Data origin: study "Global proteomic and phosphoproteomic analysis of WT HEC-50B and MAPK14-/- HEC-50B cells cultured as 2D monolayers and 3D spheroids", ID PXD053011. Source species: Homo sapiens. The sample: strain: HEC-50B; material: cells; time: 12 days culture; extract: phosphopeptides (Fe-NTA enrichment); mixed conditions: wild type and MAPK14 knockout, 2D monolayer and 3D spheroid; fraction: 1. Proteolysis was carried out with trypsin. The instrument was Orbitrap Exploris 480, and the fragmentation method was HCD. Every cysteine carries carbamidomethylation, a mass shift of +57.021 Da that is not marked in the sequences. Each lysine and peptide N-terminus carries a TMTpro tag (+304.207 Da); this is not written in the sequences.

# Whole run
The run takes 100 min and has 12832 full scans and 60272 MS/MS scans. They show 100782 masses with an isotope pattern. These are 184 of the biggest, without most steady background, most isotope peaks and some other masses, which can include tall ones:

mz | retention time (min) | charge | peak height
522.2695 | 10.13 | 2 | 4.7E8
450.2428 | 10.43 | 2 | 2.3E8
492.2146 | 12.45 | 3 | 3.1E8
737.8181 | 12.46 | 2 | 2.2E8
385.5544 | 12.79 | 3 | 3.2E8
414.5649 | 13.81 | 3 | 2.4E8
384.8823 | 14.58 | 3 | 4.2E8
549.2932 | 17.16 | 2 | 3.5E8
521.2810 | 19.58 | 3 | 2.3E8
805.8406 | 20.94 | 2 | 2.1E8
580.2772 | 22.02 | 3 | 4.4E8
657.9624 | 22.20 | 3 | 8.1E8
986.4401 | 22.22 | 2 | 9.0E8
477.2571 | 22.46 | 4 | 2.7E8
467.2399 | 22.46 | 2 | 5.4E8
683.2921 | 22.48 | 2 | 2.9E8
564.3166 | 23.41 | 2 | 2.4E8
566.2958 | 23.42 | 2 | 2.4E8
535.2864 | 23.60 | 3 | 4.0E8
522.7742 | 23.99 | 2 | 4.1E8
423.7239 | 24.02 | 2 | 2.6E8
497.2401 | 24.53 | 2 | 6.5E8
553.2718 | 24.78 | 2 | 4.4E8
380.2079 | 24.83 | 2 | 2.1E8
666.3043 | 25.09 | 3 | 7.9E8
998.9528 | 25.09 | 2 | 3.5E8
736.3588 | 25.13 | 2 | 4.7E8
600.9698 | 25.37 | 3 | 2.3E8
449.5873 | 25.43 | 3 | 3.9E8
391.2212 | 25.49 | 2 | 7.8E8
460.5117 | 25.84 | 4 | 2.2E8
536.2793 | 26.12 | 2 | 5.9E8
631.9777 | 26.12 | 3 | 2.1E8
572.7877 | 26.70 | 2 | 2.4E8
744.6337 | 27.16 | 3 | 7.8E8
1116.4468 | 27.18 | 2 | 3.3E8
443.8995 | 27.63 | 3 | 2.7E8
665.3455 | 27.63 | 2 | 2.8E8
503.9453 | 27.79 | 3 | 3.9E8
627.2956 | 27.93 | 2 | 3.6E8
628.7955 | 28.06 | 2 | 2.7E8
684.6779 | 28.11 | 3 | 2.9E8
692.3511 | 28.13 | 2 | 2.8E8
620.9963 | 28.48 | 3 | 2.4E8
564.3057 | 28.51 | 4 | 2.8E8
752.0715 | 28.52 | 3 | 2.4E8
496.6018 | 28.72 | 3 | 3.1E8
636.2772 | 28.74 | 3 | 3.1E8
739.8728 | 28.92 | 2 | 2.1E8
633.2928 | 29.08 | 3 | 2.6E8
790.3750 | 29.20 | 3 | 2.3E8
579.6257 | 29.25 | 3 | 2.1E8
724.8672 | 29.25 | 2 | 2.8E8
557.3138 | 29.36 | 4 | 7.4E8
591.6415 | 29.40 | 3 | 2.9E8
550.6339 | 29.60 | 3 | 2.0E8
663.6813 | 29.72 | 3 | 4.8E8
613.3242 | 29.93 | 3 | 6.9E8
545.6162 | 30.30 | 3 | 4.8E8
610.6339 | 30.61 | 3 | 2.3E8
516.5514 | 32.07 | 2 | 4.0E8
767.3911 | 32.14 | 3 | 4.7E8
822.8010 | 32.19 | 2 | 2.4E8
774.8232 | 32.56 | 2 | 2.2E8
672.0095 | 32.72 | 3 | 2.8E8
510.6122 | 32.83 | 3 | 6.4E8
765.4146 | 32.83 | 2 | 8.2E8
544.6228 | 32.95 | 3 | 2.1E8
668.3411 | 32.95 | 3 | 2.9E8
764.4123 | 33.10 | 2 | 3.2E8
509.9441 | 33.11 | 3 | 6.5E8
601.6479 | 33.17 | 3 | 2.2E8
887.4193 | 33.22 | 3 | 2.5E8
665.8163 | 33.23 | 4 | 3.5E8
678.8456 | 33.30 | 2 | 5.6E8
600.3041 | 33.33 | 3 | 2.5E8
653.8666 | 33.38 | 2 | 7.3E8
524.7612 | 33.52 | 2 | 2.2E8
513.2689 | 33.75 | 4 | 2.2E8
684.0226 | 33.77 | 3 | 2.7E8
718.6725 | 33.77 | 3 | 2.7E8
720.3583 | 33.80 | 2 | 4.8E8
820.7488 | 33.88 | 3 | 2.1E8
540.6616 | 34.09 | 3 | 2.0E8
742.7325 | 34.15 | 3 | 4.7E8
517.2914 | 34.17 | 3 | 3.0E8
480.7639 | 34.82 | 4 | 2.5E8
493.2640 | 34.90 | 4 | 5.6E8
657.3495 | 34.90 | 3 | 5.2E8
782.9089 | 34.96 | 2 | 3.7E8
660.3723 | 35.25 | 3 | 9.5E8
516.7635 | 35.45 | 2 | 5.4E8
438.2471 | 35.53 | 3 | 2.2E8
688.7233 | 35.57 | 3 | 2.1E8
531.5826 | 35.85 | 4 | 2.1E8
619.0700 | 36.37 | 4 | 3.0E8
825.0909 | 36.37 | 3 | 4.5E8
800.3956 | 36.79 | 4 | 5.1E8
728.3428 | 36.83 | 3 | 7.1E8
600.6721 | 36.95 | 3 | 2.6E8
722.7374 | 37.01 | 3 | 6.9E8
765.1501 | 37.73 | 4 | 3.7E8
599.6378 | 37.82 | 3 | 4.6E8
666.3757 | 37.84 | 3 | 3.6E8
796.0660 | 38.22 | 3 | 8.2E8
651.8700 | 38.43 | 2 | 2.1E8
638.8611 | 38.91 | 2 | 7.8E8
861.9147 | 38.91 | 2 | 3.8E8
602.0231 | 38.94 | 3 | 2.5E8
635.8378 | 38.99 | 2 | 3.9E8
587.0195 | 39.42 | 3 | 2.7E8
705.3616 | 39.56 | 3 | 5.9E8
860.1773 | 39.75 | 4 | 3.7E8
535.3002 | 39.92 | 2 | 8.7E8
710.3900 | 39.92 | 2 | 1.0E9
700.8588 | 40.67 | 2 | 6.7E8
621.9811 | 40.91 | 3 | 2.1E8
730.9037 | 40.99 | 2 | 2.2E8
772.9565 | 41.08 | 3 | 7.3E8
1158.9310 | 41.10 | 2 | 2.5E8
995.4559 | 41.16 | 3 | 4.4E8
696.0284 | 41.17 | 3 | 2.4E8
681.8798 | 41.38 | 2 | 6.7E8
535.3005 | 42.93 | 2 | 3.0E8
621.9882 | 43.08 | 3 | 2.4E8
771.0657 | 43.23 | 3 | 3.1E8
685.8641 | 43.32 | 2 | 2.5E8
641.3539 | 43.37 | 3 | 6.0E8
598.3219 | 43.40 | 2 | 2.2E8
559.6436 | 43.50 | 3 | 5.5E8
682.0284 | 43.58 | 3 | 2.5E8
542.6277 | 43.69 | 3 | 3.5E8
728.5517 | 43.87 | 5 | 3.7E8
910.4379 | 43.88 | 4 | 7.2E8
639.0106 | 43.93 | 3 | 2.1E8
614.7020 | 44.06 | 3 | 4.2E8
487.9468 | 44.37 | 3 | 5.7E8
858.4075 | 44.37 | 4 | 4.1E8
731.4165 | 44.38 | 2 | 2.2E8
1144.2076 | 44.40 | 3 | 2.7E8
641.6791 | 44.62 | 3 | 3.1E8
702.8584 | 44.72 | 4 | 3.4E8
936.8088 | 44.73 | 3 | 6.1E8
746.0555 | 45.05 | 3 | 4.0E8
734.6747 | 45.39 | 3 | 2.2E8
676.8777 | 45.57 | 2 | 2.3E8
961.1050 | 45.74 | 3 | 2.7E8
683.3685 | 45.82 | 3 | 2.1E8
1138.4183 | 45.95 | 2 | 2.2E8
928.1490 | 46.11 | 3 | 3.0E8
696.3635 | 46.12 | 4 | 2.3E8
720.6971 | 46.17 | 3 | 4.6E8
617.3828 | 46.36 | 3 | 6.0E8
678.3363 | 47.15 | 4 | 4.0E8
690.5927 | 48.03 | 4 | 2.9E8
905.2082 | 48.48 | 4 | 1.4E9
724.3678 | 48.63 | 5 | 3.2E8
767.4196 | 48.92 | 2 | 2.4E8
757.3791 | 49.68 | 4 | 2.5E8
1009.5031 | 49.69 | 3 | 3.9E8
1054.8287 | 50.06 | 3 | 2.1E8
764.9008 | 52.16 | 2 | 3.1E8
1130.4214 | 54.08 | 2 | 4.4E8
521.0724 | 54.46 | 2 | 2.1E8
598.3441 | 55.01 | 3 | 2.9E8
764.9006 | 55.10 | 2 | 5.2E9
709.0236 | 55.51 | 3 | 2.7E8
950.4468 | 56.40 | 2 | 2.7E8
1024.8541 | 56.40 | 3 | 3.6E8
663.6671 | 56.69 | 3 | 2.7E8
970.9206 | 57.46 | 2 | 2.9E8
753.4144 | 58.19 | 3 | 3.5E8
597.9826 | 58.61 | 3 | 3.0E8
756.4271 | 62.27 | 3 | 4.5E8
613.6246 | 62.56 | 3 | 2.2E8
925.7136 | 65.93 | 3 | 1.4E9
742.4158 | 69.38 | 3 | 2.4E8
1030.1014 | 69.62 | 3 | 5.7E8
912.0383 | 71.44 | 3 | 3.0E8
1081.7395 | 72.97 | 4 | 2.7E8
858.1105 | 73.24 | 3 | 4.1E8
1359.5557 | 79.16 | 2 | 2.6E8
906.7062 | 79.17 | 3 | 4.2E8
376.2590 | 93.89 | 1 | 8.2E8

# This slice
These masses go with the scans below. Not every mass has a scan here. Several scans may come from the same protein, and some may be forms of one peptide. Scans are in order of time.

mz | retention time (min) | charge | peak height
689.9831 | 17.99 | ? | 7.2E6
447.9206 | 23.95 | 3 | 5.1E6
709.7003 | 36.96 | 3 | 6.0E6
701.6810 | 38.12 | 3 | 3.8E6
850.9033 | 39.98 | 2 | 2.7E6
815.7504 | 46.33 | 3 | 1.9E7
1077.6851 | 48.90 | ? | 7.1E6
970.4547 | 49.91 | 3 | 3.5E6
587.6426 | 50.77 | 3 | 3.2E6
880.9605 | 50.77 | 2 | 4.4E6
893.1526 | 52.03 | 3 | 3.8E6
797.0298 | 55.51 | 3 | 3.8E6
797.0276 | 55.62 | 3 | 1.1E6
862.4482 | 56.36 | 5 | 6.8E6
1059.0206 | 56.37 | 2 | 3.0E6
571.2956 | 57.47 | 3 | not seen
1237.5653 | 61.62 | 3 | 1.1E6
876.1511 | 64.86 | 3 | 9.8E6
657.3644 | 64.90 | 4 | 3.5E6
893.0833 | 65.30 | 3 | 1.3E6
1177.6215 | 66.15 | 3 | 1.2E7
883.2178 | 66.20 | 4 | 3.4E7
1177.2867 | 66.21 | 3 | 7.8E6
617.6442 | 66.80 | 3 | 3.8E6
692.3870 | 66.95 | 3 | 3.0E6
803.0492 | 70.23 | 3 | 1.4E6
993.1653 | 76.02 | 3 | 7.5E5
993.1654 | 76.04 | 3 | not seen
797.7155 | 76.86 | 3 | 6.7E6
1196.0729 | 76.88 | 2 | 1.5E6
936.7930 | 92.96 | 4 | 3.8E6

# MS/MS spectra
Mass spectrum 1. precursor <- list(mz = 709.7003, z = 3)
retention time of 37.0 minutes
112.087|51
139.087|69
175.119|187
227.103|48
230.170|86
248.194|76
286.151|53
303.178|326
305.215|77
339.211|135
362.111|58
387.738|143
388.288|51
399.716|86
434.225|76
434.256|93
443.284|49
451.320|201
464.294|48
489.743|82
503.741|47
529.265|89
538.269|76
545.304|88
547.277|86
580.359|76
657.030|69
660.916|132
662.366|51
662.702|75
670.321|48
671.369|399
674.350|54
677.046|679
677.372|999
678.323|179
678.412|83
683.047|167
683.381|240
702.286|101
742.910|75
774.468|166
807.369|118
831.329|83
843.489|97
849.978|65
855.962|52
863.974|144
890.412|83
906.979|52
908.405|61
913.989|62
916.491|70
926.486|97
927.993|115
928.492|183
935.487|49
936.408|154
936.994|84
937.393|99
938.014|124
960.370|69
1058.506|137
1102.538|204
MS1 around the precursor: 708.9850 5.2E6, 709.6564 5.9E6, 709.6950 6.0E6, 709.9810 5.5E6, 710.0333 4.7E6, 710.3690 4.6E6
Possible sequences: {"RLS(ph)QRPTTEELEQR": "90%"}
Source protein: Phosphatase and actin regulator 2 (PHACTR2, O75167)
Peaks accounted for:
112.087: imm. R-NH3
175.119: y1
286.151: y2-NH3
303.178: y2
305.215: cleaved tag
464.294: b5-H3PO4 2+
545.304: y4
674.350: y5
677.046: precursor-H3PO4 3+
742.910: b10-H3PO4 2+
863.974: b12-H3PO4 2+
1102.538: y9

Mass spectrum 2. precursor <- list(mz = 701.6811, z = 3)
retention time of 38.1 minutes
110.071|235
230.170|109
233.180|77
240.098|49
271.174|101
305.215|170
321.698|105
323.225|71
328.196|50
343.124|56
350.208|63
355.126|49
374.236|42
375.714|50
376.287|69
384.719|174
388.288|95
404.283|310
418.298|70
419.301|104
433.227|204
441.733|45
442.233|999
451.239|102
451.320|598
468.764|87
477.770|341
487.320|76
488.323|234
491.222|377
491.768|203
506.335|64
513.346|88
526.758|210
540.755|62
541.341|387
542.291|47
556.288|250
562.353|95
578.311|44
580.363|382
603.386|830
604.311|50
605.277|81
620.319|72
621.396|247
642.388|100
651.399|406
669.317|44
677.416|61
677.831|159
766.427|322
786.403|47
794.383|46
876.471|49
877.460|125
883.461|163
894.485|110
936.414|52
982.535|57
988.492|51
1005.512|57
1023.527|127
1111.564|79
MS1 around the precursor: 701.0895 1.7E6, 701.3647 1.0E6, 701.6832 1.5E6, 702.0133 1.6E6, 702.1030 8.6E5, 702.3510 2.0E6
Possible sequences: {"VHTGS(ph)DVEQDAEK": "99%"}
Source protein: MYND-type zinc finger-containing chromatin reader ZMYND8 (ZMYND8, Q9ULU4)
Peaks accounted for:
110.071: imm. H
271.174: b2 2+
305.215: cleaved tag
321.698: b3 2+
350.208: b4 2+
376.287: a1
384.719: b5-H3PO4 2+
404.283: b1
442.233: b6-H3PO4 2+
451.320: y1
491.222: b6 2+
491.768: b7-H3PO4 2+
513.346: a2
540.755: b7 2+
541.341: b2
556.288: b8-H3PO4 2+
562.353: y2-H2O
580.363: y2
605.277: b8 2+
620.319: b9-H3PO4 2+
642.388: b3
651.399: y3
677.831: b10-H3PO4 2+
766.427: y4
876.471: y5-H2O
877.460: y5-NH3
883.461: b6-H3PO4
894.485: y5
982.535: b7-H3PO4
1005.512: y6-H2O
1023.527: y6
1111.564: b8-H3PO4

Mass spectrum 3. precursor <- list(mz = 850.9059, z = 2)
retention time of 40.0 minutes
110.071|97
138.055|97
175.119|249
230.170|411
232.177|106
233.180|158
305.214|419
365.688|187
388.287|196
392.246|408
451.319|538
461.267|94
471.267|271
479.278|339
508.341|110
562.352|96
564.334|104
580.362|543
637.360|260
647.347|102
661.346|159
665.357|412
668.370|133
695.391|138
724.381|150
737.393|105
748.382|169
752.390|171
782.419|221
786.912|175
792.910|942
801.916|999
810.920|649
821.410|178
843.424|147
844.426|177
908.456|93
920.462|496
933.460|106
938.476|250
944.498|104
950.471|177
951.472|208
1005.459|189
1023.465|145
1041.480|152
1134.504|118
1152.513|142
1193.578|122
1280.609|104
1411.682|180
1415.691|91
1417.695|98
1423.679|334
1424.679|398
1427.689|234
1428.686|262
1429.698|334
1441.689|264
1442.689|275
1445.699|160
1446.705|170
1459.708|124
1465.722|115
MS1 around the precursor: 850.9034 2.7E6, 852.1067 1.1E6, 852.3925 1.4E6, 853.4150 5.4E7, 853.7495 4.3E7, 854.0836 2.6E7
Possible sequences: {"SSWSS(ph)SDEK": "95%"}
Source protein: MYND-type zinc finger-containing chromatin reader ZMYND8 (ZMYND8, Q9ULU4)
Peaks accounted for:
305.214: cleaved tag
392.246: b1
451.319: y1
461.267: b2-H2O
479.278: b2
562.352: y2-H2O
580.362: y2
637.360: a3
647.347: b3-H2O
665.357: b3
695.391: y3
752.390: b4
782.419: y4
801.916: precursor-H3PO4 2+
821.410: b5-H3PO4
938.476: y6-H3PO4
1023.465: b7-H3PO4
1152.513: b8-H3PO4

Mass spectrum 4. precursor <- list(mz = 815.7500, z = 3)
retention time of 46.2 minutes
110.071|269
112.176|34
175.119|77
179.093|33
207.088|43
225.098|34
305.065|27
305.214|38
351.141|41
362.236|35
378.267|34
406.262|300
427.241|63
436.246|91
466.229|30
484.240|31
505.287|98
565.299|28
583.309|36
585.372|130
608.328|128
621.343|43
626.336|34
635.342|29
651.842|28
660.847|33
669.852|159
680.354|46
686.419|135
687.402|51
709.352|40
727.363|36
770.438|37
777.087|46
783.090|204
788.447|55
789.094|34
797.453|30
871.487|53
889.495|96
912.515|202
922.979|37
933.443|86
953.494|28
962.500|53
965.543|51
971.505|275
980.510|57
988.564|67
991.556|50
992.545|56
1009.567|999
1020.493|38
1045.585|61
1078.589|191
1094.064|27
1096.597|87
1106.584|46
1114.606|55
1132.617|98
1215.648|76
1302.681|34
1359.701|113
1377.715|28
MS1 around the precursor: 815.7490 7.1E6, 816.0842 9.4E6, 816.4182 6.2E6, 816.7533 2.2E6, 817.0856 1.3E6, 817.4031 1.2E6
Possible sequences: {"TPPSTTVGSHS(ph)PPETPVLTR": "98%"}
Source protein: MYND-type zinc finger-containing chromatin reader ZMYND8 (ZMYND8, Q9ULU4)
Peaks accounted for:
110.071: imm. H
175.119: y1
207.088: internal SH-H2O
225.098: internal SH
305.065: internal HS(ph)
305.214: cleaved tag
378.267: a1
406.262: b1
484.240: internal PPSTT
505.287: y9 2+
583.309: internal PPSTTV
585.372: y5
608.328: y11-H3PO4 2+
626.336: b10-H2O 2+
635.342: b10 2+
651.842: y12-H3PO4 2+
669.852: b11-H3PO4 2+
680.354: y13-H3PO4 2+
686.419: y6
687.402: b4
770.438: b5-H2O
783.090: precursor-H3PO4 3+
788.447: b5
797.453: y7-H2O
871.487: b6-H2O
889.495: b6
912.515: y8
922.979: y18-H3PO4 2+
971.505: y19-H3PO4 2+
988.564: b7
991.556: y9-H2O
992.545: y9-NH3
1009.567: y9
1020.493: y19 2+
1045.585: b8
1078.589: y10-H3PO4
1114.606: b9-H2O
1132.617: b9
1215.648: y11-H3PO4
1302.681: y12-H3PO4
1359.701: y13-H3PO4

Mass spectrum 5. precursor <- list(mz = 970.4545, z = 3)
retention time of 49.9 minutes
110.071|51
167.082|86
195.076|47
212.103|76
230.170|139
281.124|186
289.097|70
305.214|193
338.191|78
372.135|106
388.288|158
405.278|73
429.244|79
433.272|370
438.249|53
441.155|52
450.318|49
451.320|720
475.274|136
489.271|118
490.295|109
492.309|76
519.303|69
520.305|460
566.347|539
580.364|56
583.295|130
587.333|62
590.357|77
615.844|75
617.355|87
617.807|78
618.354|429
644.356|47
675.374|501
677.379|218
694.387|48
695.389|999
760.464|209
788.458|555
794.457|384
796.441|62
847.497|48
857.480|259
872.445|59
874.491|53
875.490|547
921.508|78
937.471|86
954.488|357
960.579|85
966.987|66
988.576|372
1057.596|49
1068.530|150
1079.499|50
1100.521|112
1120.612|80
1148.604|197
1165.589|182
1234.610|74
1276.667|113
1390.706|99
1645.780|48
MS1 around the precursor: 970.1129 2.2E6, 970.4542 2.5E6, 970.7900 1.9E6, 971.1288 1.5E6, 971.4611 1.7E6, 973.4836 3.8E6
Possible sequences: {"QGQGLSLCQNGES(ph)PNCVEDK with an M+1 precursor": "98%"}
Source protein: Transcription factor IIIA (GTF3A, Q92664)
Peaks accounted for:
212.103: internal PN
289.097: internal CQ
305.214: cleaved tag
372.135: internal PNC
405.278: a1
433.272: b1
451.320: y1
490.295: b2
566.347: y2
583.295: y7 2+
590.357: a3
617.807: y8-H3PO4 2+
618.354: b3
675.374: b4
677.379: y3-H2O
695.389: y3
760.464: a5
788.458: b5
794.457: y4
847.497: a6
857.480: b6-H2O
875.490: b6
954.488: y5
960.579: a7
988.576: b7
1068.530: y6
1120.612: a8
1148.604: b8
1165.589: y7
1234.610: y8-H3PO4
1276.667: b9
1390.706: b10
1645.780: b13-H3PO4

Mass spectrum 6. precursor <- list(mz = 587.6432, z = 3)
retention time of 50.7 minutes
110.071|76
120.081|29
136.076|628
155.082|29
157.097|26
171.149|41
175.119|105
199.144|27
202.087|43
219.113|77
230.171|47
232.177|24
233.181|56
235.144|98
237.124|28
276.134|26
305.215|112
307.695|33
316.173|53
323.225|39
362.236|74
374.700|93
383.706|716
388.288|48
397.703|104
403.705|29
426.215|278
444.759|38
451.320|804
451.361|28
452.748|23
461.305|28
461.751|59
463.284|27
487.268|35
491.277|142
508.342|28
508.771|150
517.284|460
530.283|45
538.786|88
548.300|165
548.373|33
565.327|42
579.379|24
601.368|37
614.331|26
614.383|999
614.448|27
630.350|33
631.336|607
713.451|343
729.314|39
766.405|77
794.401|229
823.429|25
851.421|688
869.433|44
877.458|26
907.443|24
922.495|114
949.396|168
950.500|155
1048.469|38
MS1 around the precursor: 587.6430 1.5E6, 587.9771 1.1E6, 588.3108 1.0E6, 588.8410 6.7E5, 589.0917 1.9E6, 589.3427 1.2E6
Possible sequences: {"GEGT(ph)YGVVYK": "99%"}
Source protein: Cyclin-dependent kinase 1 (CDK1, P06493) (or a close relative)
Peaks accounted for:
136.076: imm. Y
157.097: internal GV
171.149: internal VV-CO
199.144: internal VV
305.215: cleaved tag
307.695: y2 2+
362.236: b1
451.320: y1
463.284: a2
491.277: b2
530.283: b3-H2O
548.300: b3
614.383: y2
631.336: b4-H3PO4
713.451: y3
729.314: b4
794.401: b5-H3PO4
851.421: b6-H3PO4
949.396: b6
1048.469: b7

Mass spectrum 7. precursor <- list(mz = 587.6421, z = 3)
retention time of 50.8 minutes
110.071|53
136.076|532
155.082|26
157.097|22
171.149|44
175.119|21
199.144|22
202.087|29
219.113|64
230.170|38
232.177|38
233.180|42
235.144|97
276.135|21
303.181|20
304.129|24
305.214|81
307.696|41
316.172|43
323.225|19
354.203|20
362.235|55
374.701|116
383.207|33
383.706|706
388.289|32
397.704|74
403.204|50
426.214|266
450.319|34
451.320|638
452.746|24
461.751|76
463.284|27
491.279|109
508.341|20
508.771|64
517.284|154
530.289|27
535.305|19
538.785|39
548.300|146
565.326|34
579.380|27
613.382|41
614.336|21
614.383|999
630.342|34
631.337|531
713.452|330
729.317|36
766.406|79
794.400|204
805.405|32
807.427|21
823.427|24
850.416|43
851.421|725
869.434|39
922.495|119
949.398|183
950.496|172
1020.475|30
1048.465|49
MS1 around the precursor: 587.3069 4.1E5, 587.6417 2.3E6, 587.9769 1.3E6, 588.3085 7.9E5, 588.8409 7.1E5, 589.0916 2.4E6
The same precursor as scan 6 and at about the same time. Shared peaks include scan 6's b3, b4, b6, b7, y1, y2, y2 2+ and y3.
Possible sequences: {"GEGT(ph)YGVVYK": "99%"}
Source protein: Cyclin-dependent kinase 1 (CDK1, P06493) (or a close relative)
Peaks accounted for:
136.076: imm. Y
157.097: internal GV
171.149: internal VV-CO
199.144: internal VV
305.214: cleaved tag
307.696: y2 2+
362.235: b1
451.320: y1
463.284: a2
491.279: b2
530.289: b3-H2O
548.300: b3
614.383: y2
631.337: b4-H3PO4
713.452: y3
729.317: b4
794.400: b5-H3PO4
851.421: b6-H3PO4
949.398: b6
950.496: b7-H3PO4
1020.475: a7
1048.465: b7

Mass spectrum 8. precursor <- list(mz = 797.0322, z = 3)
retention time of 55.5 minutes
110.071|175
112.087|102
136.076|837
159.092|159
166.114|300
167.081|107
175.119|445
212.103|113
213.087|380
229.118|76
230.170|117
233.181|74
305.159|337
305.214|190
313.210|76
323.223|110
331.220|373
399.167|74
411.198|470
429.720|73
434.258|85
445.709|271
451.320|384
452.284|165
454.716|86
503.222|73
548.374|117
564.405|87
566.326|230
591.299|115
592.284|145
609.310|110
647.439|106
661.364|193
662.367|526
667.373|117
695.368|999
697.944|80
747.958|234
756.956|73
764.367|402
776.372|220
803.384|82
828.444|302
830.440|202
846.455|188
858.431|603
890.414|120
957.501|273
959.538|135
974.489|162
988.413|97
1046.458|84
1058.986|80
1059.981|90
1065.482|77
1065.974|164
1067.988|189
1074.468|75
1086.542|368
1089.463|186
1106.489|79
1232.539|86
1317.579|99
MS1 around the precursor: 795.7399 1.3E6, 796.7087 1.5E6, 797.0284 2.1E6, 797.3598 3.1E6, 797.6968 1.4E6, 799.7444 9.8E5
Possible sequences: {"FNEYVEVTDS(ph)PDYDRR": "90%"}
Source protein: Phosphatase and actin regulator 2 (PHACTR2, O75167)
Peaks accounted for:
112.087: imm. R-NH3
136.076: imm. Y
166.114: y2 2+
175.119: y1
213.087: internal PD
229.118: internal VE
305.159: y4 2+
305.214: cleaved tag
313.210: y2-H2O
331.220: y2
411.198: y6 2+
445.709: y7-H3PO4 2+
452.284: b1
503.222: y8-H3PO4 2+
566.326: b2
591.299: y4-H2O
592.284: y4-NH3
609.310: y4
667.373: a3
695.368: b3
764.367: precursor-H3PO4 3+
803.384: y6-H2O
830.440: a4
858.431: b4
890.414: y7-H3PO4
957.501: b5
1058.986: b15-H3PO4 2+
1086.542: b6
1106.489: y9-H3PO4

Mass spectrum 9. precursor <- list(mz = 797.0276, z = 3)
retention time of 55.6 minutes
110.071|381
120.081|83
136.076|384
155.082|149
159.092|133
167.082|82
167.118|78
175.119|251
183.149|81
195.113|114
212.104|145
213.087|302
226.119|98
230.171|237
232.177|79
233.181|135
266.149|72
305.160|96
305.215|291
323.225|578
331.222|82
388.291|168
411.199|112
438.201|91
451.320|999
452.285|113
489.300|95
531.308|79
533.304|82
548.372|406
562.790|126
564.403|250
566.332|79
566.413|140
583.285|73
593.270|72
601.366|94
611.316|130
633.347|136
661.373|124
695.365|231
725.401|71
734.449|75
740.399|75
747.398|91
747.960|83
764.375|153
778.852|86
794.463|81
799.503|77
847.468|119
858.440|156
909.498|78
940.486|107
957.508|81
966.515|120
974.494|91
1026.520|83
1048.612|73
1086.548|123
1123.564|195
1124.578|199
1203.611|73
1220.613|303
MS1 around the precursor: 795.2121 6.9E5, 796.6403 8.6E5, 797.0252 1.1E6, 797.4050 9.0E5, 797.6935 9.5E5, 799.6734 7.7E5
The same precursor as scan 8 and at about the same time. Shared peaks include that scan's b3, b4, b5, b6, y1, y2, y4 2+ and y6 2+.
Possible sequences: {"FNEYVEVTDS(ph)PDYDRR": "85%", "FNEYVEVT(ph)DSPDYDRR": "10%"}
Localization is not certain.
Source protein: Phosphatase and actin regulator 2 (PHACTR2, O75167)
Peaks accounted for, assuming the first:
120.081: imm. F
136.076: imm. Y
175.119: y1
305.160: y4 2+
305.215: cleaved tag
331.222: y2
411.199: y6 2+
452.285: b1
566.332: b2
695.365: b3
764.375: precursor-H3PO4 3+
858.440: b4
940.486: b5-NH3
957.508: b5
1086.548: b6

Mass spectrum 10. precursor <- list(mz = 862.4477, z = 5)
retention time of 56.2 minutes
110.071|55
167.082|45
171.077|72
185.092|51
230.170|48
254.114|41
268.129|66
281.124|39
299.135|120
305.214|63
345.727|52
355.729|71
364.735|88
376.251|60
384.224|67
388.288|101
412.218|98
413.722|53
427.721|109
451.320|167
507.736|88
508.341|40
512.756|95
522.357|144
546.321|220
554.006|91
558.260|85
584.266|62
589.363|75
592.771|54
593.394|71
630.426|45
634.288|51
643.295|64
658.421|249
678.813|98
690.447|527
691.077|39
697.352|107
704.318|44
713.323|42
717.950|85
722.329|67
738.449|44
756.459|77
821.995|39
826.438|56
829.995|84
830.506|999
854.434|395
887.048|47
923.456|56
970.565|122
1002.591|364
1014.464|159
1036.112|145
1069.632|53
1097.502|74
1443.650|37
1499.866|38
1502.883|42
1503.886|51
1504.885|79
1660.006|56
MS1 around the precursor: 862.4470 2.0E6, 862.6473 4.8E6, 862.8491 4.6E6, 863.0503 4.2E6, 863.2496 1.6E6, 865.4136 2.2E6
Possible sequences: {"ATS(ph)PLCTSTASMVSSSPSTPSNIPQKPSQPAAK": "80%", "AT(ph)SPLCTSTASMVSSSPSTPSNIPQKPSQPAAK": "5%"}
Localization is not certain.
Source protein: CAP-Gly domain-containing linker protein 1 (CLIP1, P30622)
Peaks accounted for, assuming the first:
167.082: internal SP-H2O
185.092: internal SP
281.124: internal PSN-H2O
299.135: internal PSN
305.214: cleaved tag
345.727: y4 2+
376.251: b1
412.218: internal PSNI
451.320: y1
522.357: y2
546.321: b3-H3PO4
554.006: y10 3+
584.266: internal PSTPSN
593.394: y3
658.421: internal PQK
690.447: y4
691.077: y14 3+
717.950: y8 2+
756.459: b5-H3PO4
821.995: y10-NH3 2+
826.438: a5
830.506: y10 2+
854.434: b5
887.048: y11 2+
970.565: internal PQKPSQ
1002.591: y7
1014.464: b6
1036.112: y14 2+
1097.502: b7-H2O
1443.650: b11-H2O
1660.006: y10

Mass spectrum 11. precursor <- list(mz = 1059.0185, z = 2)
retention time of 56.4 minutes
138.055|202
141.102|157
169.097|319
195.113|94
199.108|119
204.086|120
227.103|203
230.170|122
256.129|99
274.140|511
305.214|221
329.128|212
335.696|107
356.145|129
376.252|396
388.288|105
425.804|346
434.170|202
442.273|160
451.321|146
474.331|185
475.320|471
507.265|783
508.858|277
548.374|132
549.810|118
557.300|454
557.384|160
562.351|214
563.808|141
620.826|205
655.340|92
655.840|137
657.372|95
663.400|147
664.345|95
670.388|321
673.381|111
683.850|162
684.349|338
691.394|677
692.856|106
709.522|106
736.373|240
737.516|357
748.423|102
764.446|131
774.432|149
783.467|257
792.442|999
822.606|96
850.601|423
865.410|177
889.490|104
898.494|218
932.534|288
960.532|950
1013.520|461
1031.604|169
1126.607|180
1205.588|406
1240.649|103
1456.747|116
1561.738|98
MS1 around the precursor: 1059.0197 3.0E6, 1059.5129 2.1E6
Possible sequences: {"HDIIDDINSGAVECPAS": "90%"}
Source protein: Large ribosomal subunit protein uL11 (RPL12, P30050)
Peaks accounted for:
256.129: y3-H2O
274.140: y3
305.214: cleaved tag
329.128: internal CPA
434.170: y4
442.273: b1
557.300: b2
620.826: b8 2+
655.340: b9-H2O 2+
655.840: b9-H2O 2+ 13C
664.345: b9 2+
670.388: b3
683.850: b10-H2O 2+
692.856: b10 2+
783.467: b4
898.494: b5
1013.520: b6
1126.607: b7
1240.649: b8

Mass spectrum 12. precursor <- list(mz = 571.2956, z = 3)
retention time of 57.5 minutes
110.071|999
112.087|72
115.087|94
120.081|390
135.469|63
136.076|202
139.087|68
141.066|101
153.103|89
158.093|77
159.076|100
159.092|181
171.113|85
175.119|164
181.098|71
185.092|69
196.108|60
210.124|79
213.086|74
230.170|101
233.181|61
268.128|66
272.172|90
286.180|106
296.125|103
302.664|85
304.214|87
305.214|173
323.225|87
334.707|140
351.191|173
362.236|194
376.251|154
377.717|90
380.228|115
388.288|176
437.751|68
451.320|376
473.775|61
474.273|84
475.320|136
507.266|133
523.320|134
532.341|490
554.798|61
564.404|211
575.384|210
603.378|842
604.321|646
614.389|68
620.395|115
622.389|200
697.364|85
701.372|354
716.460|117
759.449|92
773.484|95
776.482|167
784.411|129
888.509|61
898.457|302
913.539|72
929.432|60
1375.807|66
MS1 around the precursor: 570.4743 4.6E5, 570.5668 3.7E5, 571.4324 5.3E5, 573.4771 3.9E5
Possible sequences: {"GIGAIGGT(ph)PPAFNR": "90%"}
Source protein: Non-POU domain-containing octamer-binding protein (NONO, Q15233)
Peaks accounted for:
112.087: imm. R-NH3
120.081: imm. F
158.093: y1-NH3
171.113: internal IG
175.119: y1
302.664: y5 2+
305.214: cleaved tag
351.191: y6 2+
362.236: b1
475.320: b2
507.266: y4
532.341: b3
575.384: a4
603.378: b4
604.321: y5
701.372: y6
716.460: b5
773.484: b6
784.411: y7-H3PO4
898.457: y9-H3PO4
913.539: b8-H3PO4

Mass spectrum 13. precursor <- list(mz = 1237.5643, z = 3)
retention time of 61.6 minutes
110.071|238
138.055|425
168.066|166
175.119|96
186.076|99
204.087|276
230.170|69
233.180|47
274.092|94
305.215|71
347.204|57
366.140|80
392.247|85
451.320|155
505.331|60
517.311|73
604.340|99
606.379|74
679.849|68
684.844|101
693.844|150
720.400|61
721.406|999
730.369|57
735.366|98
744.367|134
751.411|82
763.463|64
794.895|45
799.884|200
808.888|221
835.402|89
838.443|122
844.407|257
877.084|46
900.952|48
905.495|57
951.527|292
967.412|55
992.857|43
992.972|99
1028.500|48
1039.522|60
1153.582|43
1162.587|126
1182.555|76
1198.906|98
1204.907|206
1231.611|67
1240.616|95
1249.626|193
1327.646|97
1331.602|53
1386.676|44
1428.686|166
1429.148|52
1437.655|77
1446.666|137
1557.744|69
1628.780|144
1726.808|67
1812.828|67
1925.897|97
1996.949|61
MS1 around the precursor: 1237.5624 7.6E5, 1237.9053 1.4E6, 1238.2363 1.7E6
Possible sequences: {"SLTDPSQESHTEAIS(ph)DAETSSSDISFSGIATR": "99%"}
Source protein: Deoxynucleotidyltransferase terminal-interacting protein 2 (DNTTIP2, Q5QJE6)
Peaks accounted for:
110.071: imm. H
175.119: y1
305.215: cleaved tag
347.204: y3
392.247: b1
505.331: b2
517.311: y5
604.340: y6
606.379: b3
684.844: b10-H2O 2+
693.844: b10 2+
721.406: b4
735.366: b11-H2O 2+
744.367: b11 2+
751.411: y7
799.884: b12-H2O 2+
808.888: b12 2+
835.402: b13-H2O 2+
838.443: y8
844.407: b13 2+
900.952: b14 2+
905.495: b6
951.527: y9
992.972: b16-H3PO4 2+
1028.500: b17-H3PO4 2+
1153.582: y11
1162.587: b8
1182.555: y23-H3PO4 2+
1204.907: precursor-H3PO4 3+
1231.611: b9-H2O
1240.616: y12
1249.626: b9
1327.646: y13
1331.602: b23-H3PO4 2+
1386.676: b10
1428.686: y14
1446.666: y28-H3PO4 2+
1557.744: y15
1628.780: y16
1812.828: y18-H3PO4
1925.897: y19-H3PO4
1996.949: y20-H3PO4

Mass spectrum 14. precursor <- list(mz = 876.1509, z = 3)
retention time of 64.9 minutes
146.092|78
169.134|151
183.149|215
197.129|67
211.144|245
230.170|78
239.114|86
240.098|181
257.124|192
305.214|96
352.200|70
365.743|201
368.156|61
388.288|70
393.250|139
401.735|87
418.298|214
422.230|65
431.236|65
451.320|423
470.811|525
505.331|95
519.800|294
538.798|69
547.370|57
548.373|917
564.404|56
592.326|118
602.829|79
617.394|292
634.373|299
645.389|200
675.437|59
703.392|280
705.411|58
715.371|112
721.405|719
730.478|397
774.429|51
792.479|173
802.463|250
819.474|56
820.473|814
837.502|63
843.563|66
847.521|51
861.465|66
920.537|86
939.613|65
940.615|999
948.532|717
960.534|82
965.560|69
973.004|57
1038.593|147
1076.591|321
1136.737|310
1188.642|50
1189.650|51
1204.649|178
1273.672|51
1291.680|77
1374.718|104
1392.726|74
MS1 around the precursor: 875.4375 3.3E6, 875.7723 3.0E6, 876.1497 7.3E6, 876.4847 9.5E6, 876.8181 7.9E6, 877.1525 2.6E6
Possible sequences: {"LSESVQQQSTPVPLIS(ph)PK": "99%"}
Source protein: MYND-type zinc finger-containing chromatin reader ZMYND8 (ZMYND8, Q9ULU4)
Peaks accounted for:
169.134: internal PV-CO
183.149: internal PL-CO
197.129: internal PV
211.144: internal PL
257.124: internal QQ
305.214: cleaved tag
365.743: y4-H3PO4 2+
418.298: b1
451.320: y1
470.811: y6-H3PO4 2+
505.331: b2
519.800: y6 2+
548.373: y2
617.394: y3-H3PO4
634.373: b3
703.392: b4-H2O
715.371: y3
721.405: b4
730.478: y4-H3PO4
792.479: a5
802.463: b5-H2O
820.473: b5
843.563: y5-H3PO4
920.537: a6
940.615: y6-H3PO4
948.532: b6
1038.593: y6
1076.591: b7
1136.737: y8-H3PO4
1204.649: b8
1273.672: b9-H2O
1291.680: b9
1374.718: b10-H2O
1392.726: b10

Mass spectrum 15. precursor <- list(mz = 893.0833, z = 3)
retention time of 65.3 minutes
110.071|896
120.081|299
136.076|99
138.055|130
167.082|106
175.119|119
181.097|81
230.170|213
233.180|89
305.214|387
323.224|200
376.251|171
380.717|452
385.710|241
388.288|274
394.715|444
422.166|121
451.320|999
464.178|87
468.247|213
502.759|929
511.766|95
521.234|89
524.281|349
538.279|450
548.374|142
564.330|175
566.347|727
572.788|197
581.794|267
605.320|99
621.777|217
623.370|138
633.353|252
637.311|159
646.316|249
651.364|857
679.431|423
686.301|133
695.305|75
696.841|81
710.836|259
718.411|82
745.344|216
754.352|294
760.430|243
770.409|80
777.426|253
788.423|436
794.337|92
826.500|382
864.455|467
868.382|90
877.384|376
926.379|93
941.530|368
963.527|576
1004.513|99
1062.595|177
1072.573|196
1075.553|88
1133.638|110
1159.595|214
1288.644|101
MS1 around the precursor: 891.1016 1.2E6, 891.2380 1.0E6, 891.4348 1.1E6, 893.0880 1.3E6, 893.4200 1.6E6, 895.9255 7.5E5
Possible sequences: {"ATSSHFS(ph)ASEESMDFLDK": "95%"}
Source protein: MYND-type zinc finger-containing chromatin reader ZMYND8 (ZMYND8, Q9ULU4)
Peaks accounted for:
110.071: imm. H
120.081: imm. F
305.214: cleaved tag
376.251: b1
385.710: b5-H2O 2+
394.715: b5 2+
451.320: y1
468.247: b6 2+
502.759: b7-H3PO4 2+
538.279: b8-H3PO4 2+
564.330: b3
566.347: y2
581.794: b9-H3PO4 2+
621.777: b9-H2O 2+
623.370: a4
633.353: b4-H2O
646.316: b10-H3PO4 2+
651.364: b4
679.431: y3
686.301: b10-H2O 2+
695.305: b10 2+
710.836: b11-H3PO4 2+
754.352: b12-H3PO4 2+
760.430: a5
770.409: b5-H2O
788.423: b5
794.337: b12-H2O 2+
826.500: y4
877.384: b14-H3PO4 2+
926.379: b14 2+
941.530: y5
1004.513: b7-H3PO4
1072.573: y6
1075.553: b8-H3PO4
1159.595: y7
1288.644: y8

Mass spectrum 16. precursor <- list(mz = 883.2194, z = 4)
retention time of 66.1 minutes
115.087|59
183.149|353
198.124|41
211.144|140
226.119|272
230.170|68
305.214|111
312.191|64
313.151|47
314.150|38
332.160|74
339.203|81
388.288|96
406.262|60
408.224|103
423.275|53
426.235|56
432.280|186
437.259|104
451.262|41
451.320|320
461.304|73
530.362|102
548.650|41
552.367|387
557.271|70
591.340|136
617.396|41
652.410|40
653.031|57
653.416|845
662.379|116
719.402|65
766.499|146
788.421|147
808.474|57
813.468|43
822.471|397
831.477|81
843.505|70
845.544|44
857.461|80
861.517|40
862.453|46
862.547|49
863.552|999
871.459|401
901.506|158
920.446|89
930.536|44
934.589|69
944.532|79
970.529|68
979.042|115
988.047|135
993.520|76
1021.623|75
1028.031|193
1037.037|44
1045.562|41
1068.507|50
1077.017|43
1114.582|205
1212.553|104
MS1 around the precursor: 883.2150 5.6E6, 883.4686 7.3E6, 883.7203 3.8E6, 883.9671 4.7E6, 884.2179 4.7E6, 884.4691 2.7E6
Possible sequences: {"TGQAGS(ph)LSGS(ph)PKPFSPQLSAPITTK": "90%", "TGQAGS(ph)LS(ph)GSPKPFSPQLSAPITTK": "5%"}
Localization is not certain.
Source protein: MYND-type zinc finger-containing chromatin reader ZMYND8 (ZMYND8, Q9ULU4)
Peaks accounted for, assuming the first:
183.149: internal PI-CO
198.124: internal PQ-CO
211.144: internal PI
226.119: internal PQ
305.214: cleaved tag
312.191: internal PIT
313.151: internal SPQ
314.150: internal PFS-H2O
332.160: internal PFS
339.203: internal PQL
406.262: b1
423.275: y5-H2O 2+
426.235: internal SPQL
432.280: y5 2+
451.320: y1
530.362: internal PK
552.367: y2
557.271: internal PFSPQ
591.340: b3
653.416: y3
662.379: b4
719.402: b5
766.499: y4
788.421: b6-H3PO4
845.544: y5-H2O
861.517: internal PKPFS
863.552: y5
871.459: b12-H3PO4 2+
901.506: b7-H3PO4
920.446: b12 2+
934.589: y6
993.520: b14-H3PO4 2+
1021.623: y7
1037.037: b15-H3PO4 2+
1045.562: b9-H3PO4
1068.507: b8-H2O
1077.017: b15-H2O 2+
1212.553: b10-H3PO4

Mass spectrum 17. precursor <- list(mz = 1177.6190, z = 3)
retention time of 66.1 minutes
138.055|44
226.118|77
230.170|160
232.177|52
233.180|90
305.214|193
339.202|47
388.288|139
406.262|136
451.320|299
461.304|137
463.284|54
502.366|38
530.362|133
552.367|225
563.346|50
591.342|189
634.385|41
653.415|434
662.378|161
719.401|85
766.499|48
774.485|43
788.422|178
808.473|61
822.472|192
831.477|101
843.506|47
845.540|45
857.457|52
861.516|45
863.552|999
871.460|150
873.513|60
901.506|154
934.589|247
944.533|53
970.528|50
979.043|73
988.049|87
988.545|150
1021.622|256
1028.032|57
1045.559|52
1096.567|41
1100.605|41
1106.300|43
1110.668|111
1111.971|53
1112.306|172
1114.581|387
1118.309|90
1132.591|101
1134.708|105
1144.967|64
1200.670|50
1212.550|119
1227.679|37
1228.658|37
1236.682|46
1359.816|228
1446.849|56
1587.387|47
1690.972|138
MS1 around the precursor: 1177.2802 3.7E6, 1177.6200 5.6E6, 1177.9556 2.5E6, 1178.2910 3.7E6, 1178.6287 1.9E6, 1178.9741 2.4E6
Possible sequences: {"TGQAGS(ph)LSGS(ph)PKPFSPQLSAPITTK with an M+1 precursor": "75%", "TGQAGSLS(ph)GS(ph)PKPFSPQLSAPITTK with an M+1 precursor": "25%"}
Localization is not certain.
Source protein: MYND-type zinc finger-containing chromatin reader ZMYND8 (ZMYND8, Q9ULU4)
Peaks accounted for, assuming the first:
226.118: internal PQ
305.214: cleaved tag
339.202: internal PQL
406.262: b1
451.320: y1
463.284: b2
502.366: internal PK-CO
530.362: internal PK
552.367: y2
563.346: a3
591.342: b3
634.385: a4
653.415: y3
662.378: b4
719.401: b5
766.499: y4
774.485: internal PKPF
788.422: b6-H3PO4
845.540: y5-H2O
861.516: internal PKPFS
863.552: y5
871.460: b12-H3PO4 2+
901.506: b7-H3PO4
934.589: y6
988.545: b8-H3PO4
1021.622: y7
1045.559: b9-H3PO4
1110.668: y15 2+
1134.708: y8
1212.550: b10-H3PO4
1359.816: y10
1446.849: y11
1690.972: y13

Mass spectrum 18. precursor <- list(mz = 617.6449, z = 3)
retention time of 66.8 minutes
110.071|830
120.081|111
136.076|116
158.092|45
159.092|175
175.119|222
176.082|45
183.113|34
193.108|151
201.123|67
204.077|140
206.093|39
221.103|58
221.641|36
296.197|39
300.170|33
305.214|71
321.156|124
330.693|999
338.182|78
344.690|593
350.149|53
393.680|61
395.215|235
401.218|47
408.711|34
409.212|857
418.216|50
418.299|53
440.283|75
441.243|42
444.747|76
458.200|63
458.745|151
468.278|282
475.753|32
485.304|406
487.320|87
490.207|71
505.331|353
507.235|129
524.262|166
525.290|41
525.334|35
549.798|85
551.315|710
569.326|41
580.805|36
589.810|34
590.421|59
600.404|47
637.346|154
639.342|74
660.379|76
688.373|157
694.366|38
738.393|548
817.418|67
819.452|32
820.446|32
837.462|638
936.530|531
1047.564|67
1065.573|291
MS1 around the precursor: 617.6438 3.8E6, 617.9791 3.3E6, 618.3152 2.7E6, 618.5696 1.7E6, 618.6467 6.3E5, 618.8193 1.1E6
Possible sequences: {"YT(ph)HEVVTLWYR": "99%"}
Source protein: Cyclin-dependent kinase 1 (CDK1, P06493) (or a close relative)
Peaks accounted for:
110.071: imm. H
136.076: imm. Y
158.092: y1-NH3
159.092: imm. W
175.119: y1
183.113: internal VT-H2O
201.123: internal VT
300.170: internal LW
305.214: cleaved tag
321.156: y2-NH3
338.182: y2
344.690: b3-H3PO4 2+
350.149: internal WY
393.680: b3 2+
401.218: internal TLW
409.212: b4-H3PO4 2+
440.283: a1
458.200: b4 2+
458.745: b5-H3PO4 2+
468.278: b1
507.235: y3-NH3
524.262: y3
551.315: b2-H3PO4
637.346: y4
688.373: b3-H3PO4
738.393: y5
817.418: b4-H3PO4
819.452: y6-H2O
837.462: y6
936.530: y7
1047.564: y8-H2O
1065.573: y8

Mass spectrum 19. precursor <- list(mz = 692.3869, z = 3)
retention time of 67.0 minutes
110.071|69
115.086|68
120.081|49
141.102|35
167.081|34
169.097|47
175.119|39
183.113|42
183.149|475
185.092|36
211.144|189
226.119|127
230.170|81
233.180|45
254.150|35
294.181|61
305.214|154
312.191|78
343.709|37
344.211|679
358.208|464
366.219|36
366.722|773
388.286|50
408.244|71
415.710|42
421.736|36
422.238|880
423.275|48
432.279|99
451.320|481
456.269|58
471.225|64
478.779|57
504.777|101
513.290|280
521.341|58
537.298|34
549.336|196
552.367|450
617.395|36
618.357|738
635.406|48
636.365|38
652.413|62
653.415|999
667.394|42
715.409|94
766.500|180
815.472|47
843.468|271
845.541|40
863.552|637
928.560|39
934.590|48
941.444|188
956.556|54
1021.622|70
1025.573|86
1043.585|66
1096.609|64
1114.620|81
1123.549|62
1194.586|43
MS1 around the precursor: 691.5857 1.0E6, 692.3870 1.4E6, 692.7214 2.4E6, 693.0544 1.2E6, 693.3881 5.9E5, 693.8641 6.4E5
Against scan 16, this peptide measures about 1454.71 Da lighter. Shared peaks include scan 16's y1, y2, y3, y4, y5, y5 2+, y6 and y7.
Possible sequences: {"PFS(ph)PQLSAPITTK": "99%"}
Source protein: MYND-type zinc finger-containing chromatin reader ZMYND8 (ZMYND8, Q9ULU4)
Peaks accounted for:
120.081: imm. F
141.102: internal AP-CO
169.097: internal AP
183.149: internal PI-CO
211.144: internal PI
226.119: internal PQ
294.181: internal PIT-H2O
305.214: cleaved tag
312.191: internal PIT
423.275: y5-H2O 2+
432.279: y5 2+
451.320: y1
521.341: a2
549.336: b2
552.367: y2
618.357: b3-H3PO4
635.406: y3-H2O
653.415: y3
715.409: b4-H3PO4
766.500: y4
843.468: b5-H3PO4
845.541: y5-H2O
863.552: y5
934.590: y6
941.444: b5
956.556: b6-H3PO4
1021.622: y7
1043.585: b7-H3PO4
1114.620: b8-H3PO4
1123.549: b7-H2O
1194.586: b8-H2O

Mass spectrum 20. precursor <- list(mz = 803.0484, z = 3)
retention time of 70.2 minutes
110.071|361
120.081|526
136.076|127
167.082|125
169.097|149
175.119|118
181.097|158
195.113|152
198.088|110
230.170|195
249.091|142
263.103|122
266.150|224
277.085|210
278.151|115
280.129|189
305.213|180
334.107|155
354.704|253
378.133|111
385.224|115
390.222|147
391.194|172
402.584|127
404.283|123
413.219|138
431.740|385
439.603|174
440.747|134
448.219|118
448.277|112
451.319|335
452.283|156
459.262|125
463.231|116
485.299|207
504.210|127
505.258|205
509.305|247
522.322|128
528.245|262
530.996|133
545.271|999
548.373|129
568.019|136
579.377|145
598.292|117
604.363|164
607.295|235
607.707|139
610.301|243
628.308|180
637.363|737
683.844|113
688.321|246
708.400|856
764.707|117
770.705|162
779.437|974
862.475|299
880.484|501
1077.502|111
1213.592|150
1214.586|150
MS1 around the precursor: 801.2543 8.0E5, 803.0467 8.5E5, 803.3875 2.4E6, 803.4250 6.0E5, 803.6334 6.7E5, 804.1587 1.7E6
Possible sequences: {"FGQAATM(ox)EGIGAIGGT(ph)PPAFN": "99%"}
Source protein: Non-POU domain-containing octamer-binding protein (NONO, Q15233)
Peaks accounted for:
120.081: imm. F
169.097: internal PA
195.113: internal PP
249.091: internal TM(ox)
263.103: y2-NH3
266.150: internal PPA
277.085: internal M(ox)E
280.129: y2
305.213: cleaved tag
334.107: internal M(ox)EG
378.133: internal TM(ox)E
413.219: internal PPAF
448.219: y4
452.283: b1
509.305: b2
528.245: y5-NH3
545.271: y5
628.308: y6-H3PO4
637.363: b3
708.400: b4
779.437: b5
862.475: b6-H2O
880.484: b6
1213.592: b9
1214.586: b9 13C

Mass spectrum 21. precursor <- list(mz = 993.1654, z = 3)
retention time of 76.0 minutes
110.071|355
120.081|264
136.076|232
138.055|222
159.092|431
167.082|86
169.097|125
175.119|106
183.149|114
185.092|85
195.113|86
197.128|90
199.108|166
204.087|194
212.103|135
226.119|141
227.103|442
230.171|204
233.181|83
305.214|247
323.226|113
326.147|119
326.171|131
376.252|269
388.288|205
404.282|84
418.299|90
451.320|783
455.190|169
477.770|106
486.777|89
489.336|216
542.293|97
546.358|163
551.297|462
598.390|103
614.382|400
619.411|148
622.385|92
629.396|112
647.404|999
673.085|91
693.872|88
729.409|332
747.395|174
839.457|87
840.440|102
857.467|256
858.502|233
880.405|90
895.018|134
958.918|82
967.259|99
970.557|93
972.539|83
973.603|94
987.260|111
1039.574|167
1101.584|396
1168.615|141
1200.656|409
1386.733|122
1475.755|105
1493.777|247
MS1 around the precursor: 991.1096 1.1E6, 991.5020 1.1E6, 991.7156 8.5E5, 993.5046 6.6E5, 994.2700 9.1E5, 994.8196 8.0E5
Possible sequences: {"ALGTPNNEVWPEVES(ph)LQDYK": "99%"}
Source protein: Cyclin-dependent kinase 1 (CDK1, P06493)
Peaks accounted for:
136.076: imm. Y
159.092: imm. W
199.108: internal TP
212.103: internal PN
227.103: internal PE
305.214: cleaved tag
326.147: internal PNN
326.171: internal PEV
376.252: b1
451.320: y1
455.190: internal PNNE
489.336: b2
546.358: b3
614.382: y2
619.411: a4
629.396: b4-H2O
647.404: b4
729.409: y3
747.395: y10-H3PO4 2+
839.457: y4-H2O
840.440: y4-NH3
857.467: y4
858.502: b6
970.557: y5
972.539: b7
1039.574: y6-H3PO4
1101.584: b8
1168.615: y7-H3PO4
1200.656: b9
1386.733: b10
1493.777: y10-H3PO4

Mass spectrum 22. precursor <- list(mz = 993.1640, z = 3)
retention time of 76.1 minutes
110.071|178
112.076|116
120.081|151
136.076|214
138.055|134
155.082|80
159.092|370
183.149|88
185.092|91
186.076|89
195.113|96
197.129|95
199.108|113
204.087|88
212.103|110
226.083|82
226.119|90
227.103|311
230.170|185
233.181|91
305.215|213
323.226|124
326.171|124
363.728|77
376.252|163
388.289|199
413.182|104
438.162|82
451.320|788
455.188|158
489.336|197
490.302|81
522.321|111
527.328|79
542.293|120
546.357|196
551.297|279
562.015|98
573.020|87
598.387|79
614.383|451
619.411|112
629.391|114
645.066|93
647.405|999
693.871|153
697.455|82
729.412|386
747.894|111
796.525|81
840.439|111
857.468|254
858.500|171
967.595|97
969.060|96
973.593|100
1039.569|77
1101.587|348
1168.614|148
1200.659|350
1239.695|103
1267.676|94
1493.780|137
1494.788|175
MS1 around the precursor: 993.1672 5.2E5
Same precursor as scan 21 and at about the same time. The peaks in common include that scan's b4, b6, b8, b9, y1, y2, y3 and y4.
Possible sequences: {"ALGTPNNEVWPEVES(ph)LQDYK": "99%"}
Source protein: Cyclin-dependent kinase 1 (CDK1, P06493)
Peaks accounted for:
136.076: imm. Y
159.092: imm. W
199.108: internal TP
212.103: internal PN
227.103: internal PE
305.215: cleaved tag
326.171: internal PEV
376.252: b1
413.182: internal WPE
451.320: y1
455.188: internal PNNE
489.336: b2
546.357: b3
614.383: y2
619.411: a4
629.391: b4-H2O
647.405: b4
729.412: y3
840.439: y4-NH3
857.468: y4
858.500: b6
1039.569: y6-H3PO4
1101.587: b8
1168.614: y7-H3PO4
1200.659: b9
1267.676: y8-H3PO4
1493.780: y10-H3PO4
1494.788: y10-H3PO4 13C

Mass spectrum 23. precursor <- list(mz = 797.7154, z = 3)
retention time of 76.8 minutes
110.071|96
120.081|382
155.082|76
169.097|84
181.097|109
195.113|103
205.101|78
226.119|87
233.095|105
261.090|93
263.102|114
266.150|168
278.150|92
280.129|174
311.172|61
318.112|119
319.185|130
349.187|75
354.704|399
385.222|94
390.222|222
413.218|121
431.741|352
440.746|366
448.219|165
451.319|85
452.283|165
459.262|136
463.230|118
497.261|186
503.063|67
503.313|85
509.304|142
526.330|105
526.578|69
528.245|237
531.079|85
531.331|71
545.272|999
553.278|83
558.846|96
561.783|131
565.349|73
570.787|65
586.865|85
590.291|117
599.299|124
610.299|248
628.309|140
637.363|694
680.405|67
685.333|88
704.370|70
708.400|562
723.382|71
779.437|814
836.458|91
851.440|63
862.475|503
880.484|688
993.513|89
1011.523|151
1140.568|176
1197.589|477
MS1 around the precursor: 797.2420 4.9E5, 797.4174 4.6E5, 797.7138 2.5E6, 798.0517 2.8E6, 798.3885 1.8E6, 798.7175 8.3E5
Compared with scan 20, the neutral mass is about 16.00 Da lighter. Recurring here: scan 20's b2, b3, b4, b5, b6, y2, y4 and y5. Shifted by that mass: that scan's b9 to 1197.589.
Possible sequences: {"FGQAATMEGIGAIGGT(ph)PPAFN": "99%"}
Source protein: Non-POU domain-containing octamer-binding protein (NONO, Q15233)
Peaks accounted for:
120.081: imm. F
169.097: internal PA
195.113: internal PP
205.101: internal TM-CO
233.095: internal TM
261.090: internal ME
263.102: y2-NH3
266.150: internal PPA
280.129: y2
318.112: internal MEG
413.218: internal PPAF
448.219: y4
452.283: b1
509.304: b2
528.245: y5-NH3
545.272: y5
628.309: y6-H3PO4
637.363: b3
680.405: a4
685.333: y7-H3PO4
708.400: b4
779.437: b5
862.475: b6-H2O
880.484: b6
993.513: b7-H2O
1011.523: b7
1140.568: b8
1197.589: b9

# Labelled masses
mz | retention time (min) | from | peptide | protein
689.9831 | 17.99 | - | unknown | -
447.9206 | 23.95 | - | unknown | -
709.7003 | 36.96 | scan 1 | RLS(ph)QRPTTEELEQR | PHACTR2
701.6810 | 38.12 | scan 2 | VHTGS(ph)DVEQDAEK | ZMYND8
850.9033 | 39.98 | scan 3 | SSWSS(ph)SDEK | ZMYND8
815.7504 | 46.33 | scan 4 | TPPSTTVGSHS(ph)PPETPVLTR | ZMYND8
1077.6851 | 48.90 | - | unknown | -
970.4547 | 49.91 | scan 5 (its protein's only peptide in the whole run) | QGQGLSLCQNGES(ph)PNCVEDK with an M+1 precursor | GTF3A (rests on one peptide)
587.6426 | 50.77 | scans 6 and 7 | GEGT(ph)YGVVYK | CDK1 (or a close relative)
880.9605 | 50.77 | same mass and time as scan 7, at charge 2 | GEGT(ph)YGVVYK | CDK1 (or a close relative)
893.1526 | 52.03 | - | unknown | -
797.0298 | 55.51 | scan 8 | FNEYVEVTDS(ph)PDYDRR | PHACTR2
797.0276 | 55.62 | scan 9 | FNEYVEVTDS(ph)PDYDRR (site uncertain) | PHACTR2
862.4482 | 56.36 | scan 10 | ATS(ph)PLCTSTASMVSSSPSTPSNIPQKPSQPAAK (site uncertain) | CLIP1
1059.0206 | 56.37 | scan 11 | HDIIDDINSGAVECPAS | RPL12
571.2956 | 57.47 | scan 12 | GIGAIGGT(ph)PPAFNR | NONO
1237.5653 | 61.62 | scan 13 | SLTDPSQESHTEAIS(ph)DAETSSSDISFSGIATR | DNTTIP2
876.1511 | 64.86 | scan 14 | LSESVQQQSTPVPLIS(ph)PK | ZMYND8
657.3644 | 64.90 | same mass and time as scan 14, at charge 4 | LSESVQQQSTPVPLIS(ph)PK | ZMYND8
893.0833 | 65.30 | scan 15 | ATSSHFS(ph)ASEESMDFLDK | ZMYND8
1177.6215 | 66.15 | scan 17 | TGQAGS(ph)LSGS(ph)PKPFSPQLSAPITTK with an M+1 precursor (site uncertain) | ZMYND8
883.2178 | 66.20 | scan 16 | TGQAGS(ph)LSGS(ph)PKPFSPQLSAPITTK (site uncertain) | ZMYND8
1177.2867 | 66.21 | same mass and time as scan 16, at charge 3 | TGQAGS(ph)LSGS(ph)PKPFSPQLSAPITTK (site uncertain) | ZMYND8
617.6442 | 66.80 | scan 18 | YT(ph)HEVVTLWYR | CDK1 (or a close relative)
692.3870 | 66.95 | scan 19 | PFS(ph)PQLSAPITTK | ZMYND8
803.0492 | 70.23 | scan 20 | FGQAATM(ox)EGIGAIGGT(ph)PPAFN | NONO
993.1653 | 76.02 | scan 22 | ALGTPNNEVWPEVES(ph)LQDYK | CDK1
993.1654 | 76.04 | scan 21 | ALGTPNNEVWPEVES(ph)LQDYK | CDK1
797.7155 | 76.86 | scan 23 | FGQAATMEGIGAIGGT(ph)PPAFN | NONO
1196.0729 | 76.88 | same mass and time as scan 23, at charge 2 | FGQAATMEGIGAIGGT(ph)PPAFN | NONO
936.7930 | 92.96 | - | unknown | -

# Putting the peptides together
- Scans 1, 8 and 9: 2 peptides of Phosphatase and actin regulator 2 (PHACTR2, O75167). These scans cover residues 520-533 and 576-591 of its 634 residues.
- Scans 2, 3, 4, 14, 15, 16, 17 and 19: 7 peptides of MYND-type zinc finger-containing chromatin reader ZMYND8 (ZMYND8, Q9ULU4). These scans cover residues 440-452, 454-471, 481-505, 532-549, 746-765 and 1149-1157 of its 1186 residues.
- Scans 6, 7, 18, 21 and 22: 3 peptides of Cyclin-dependent kinase 1 (CDK1, P06493). These scans cover residues 11-20, 160-170 and 219-238 of its 297 residues. 2 of the peptides could also come from a close relative.
- Scans 12, 20 and 23: 2 peptides of Non-POU domain-containing octamer-binding protein (NONO, Q15233). These scans cover residues 435-456 of its 471 residues.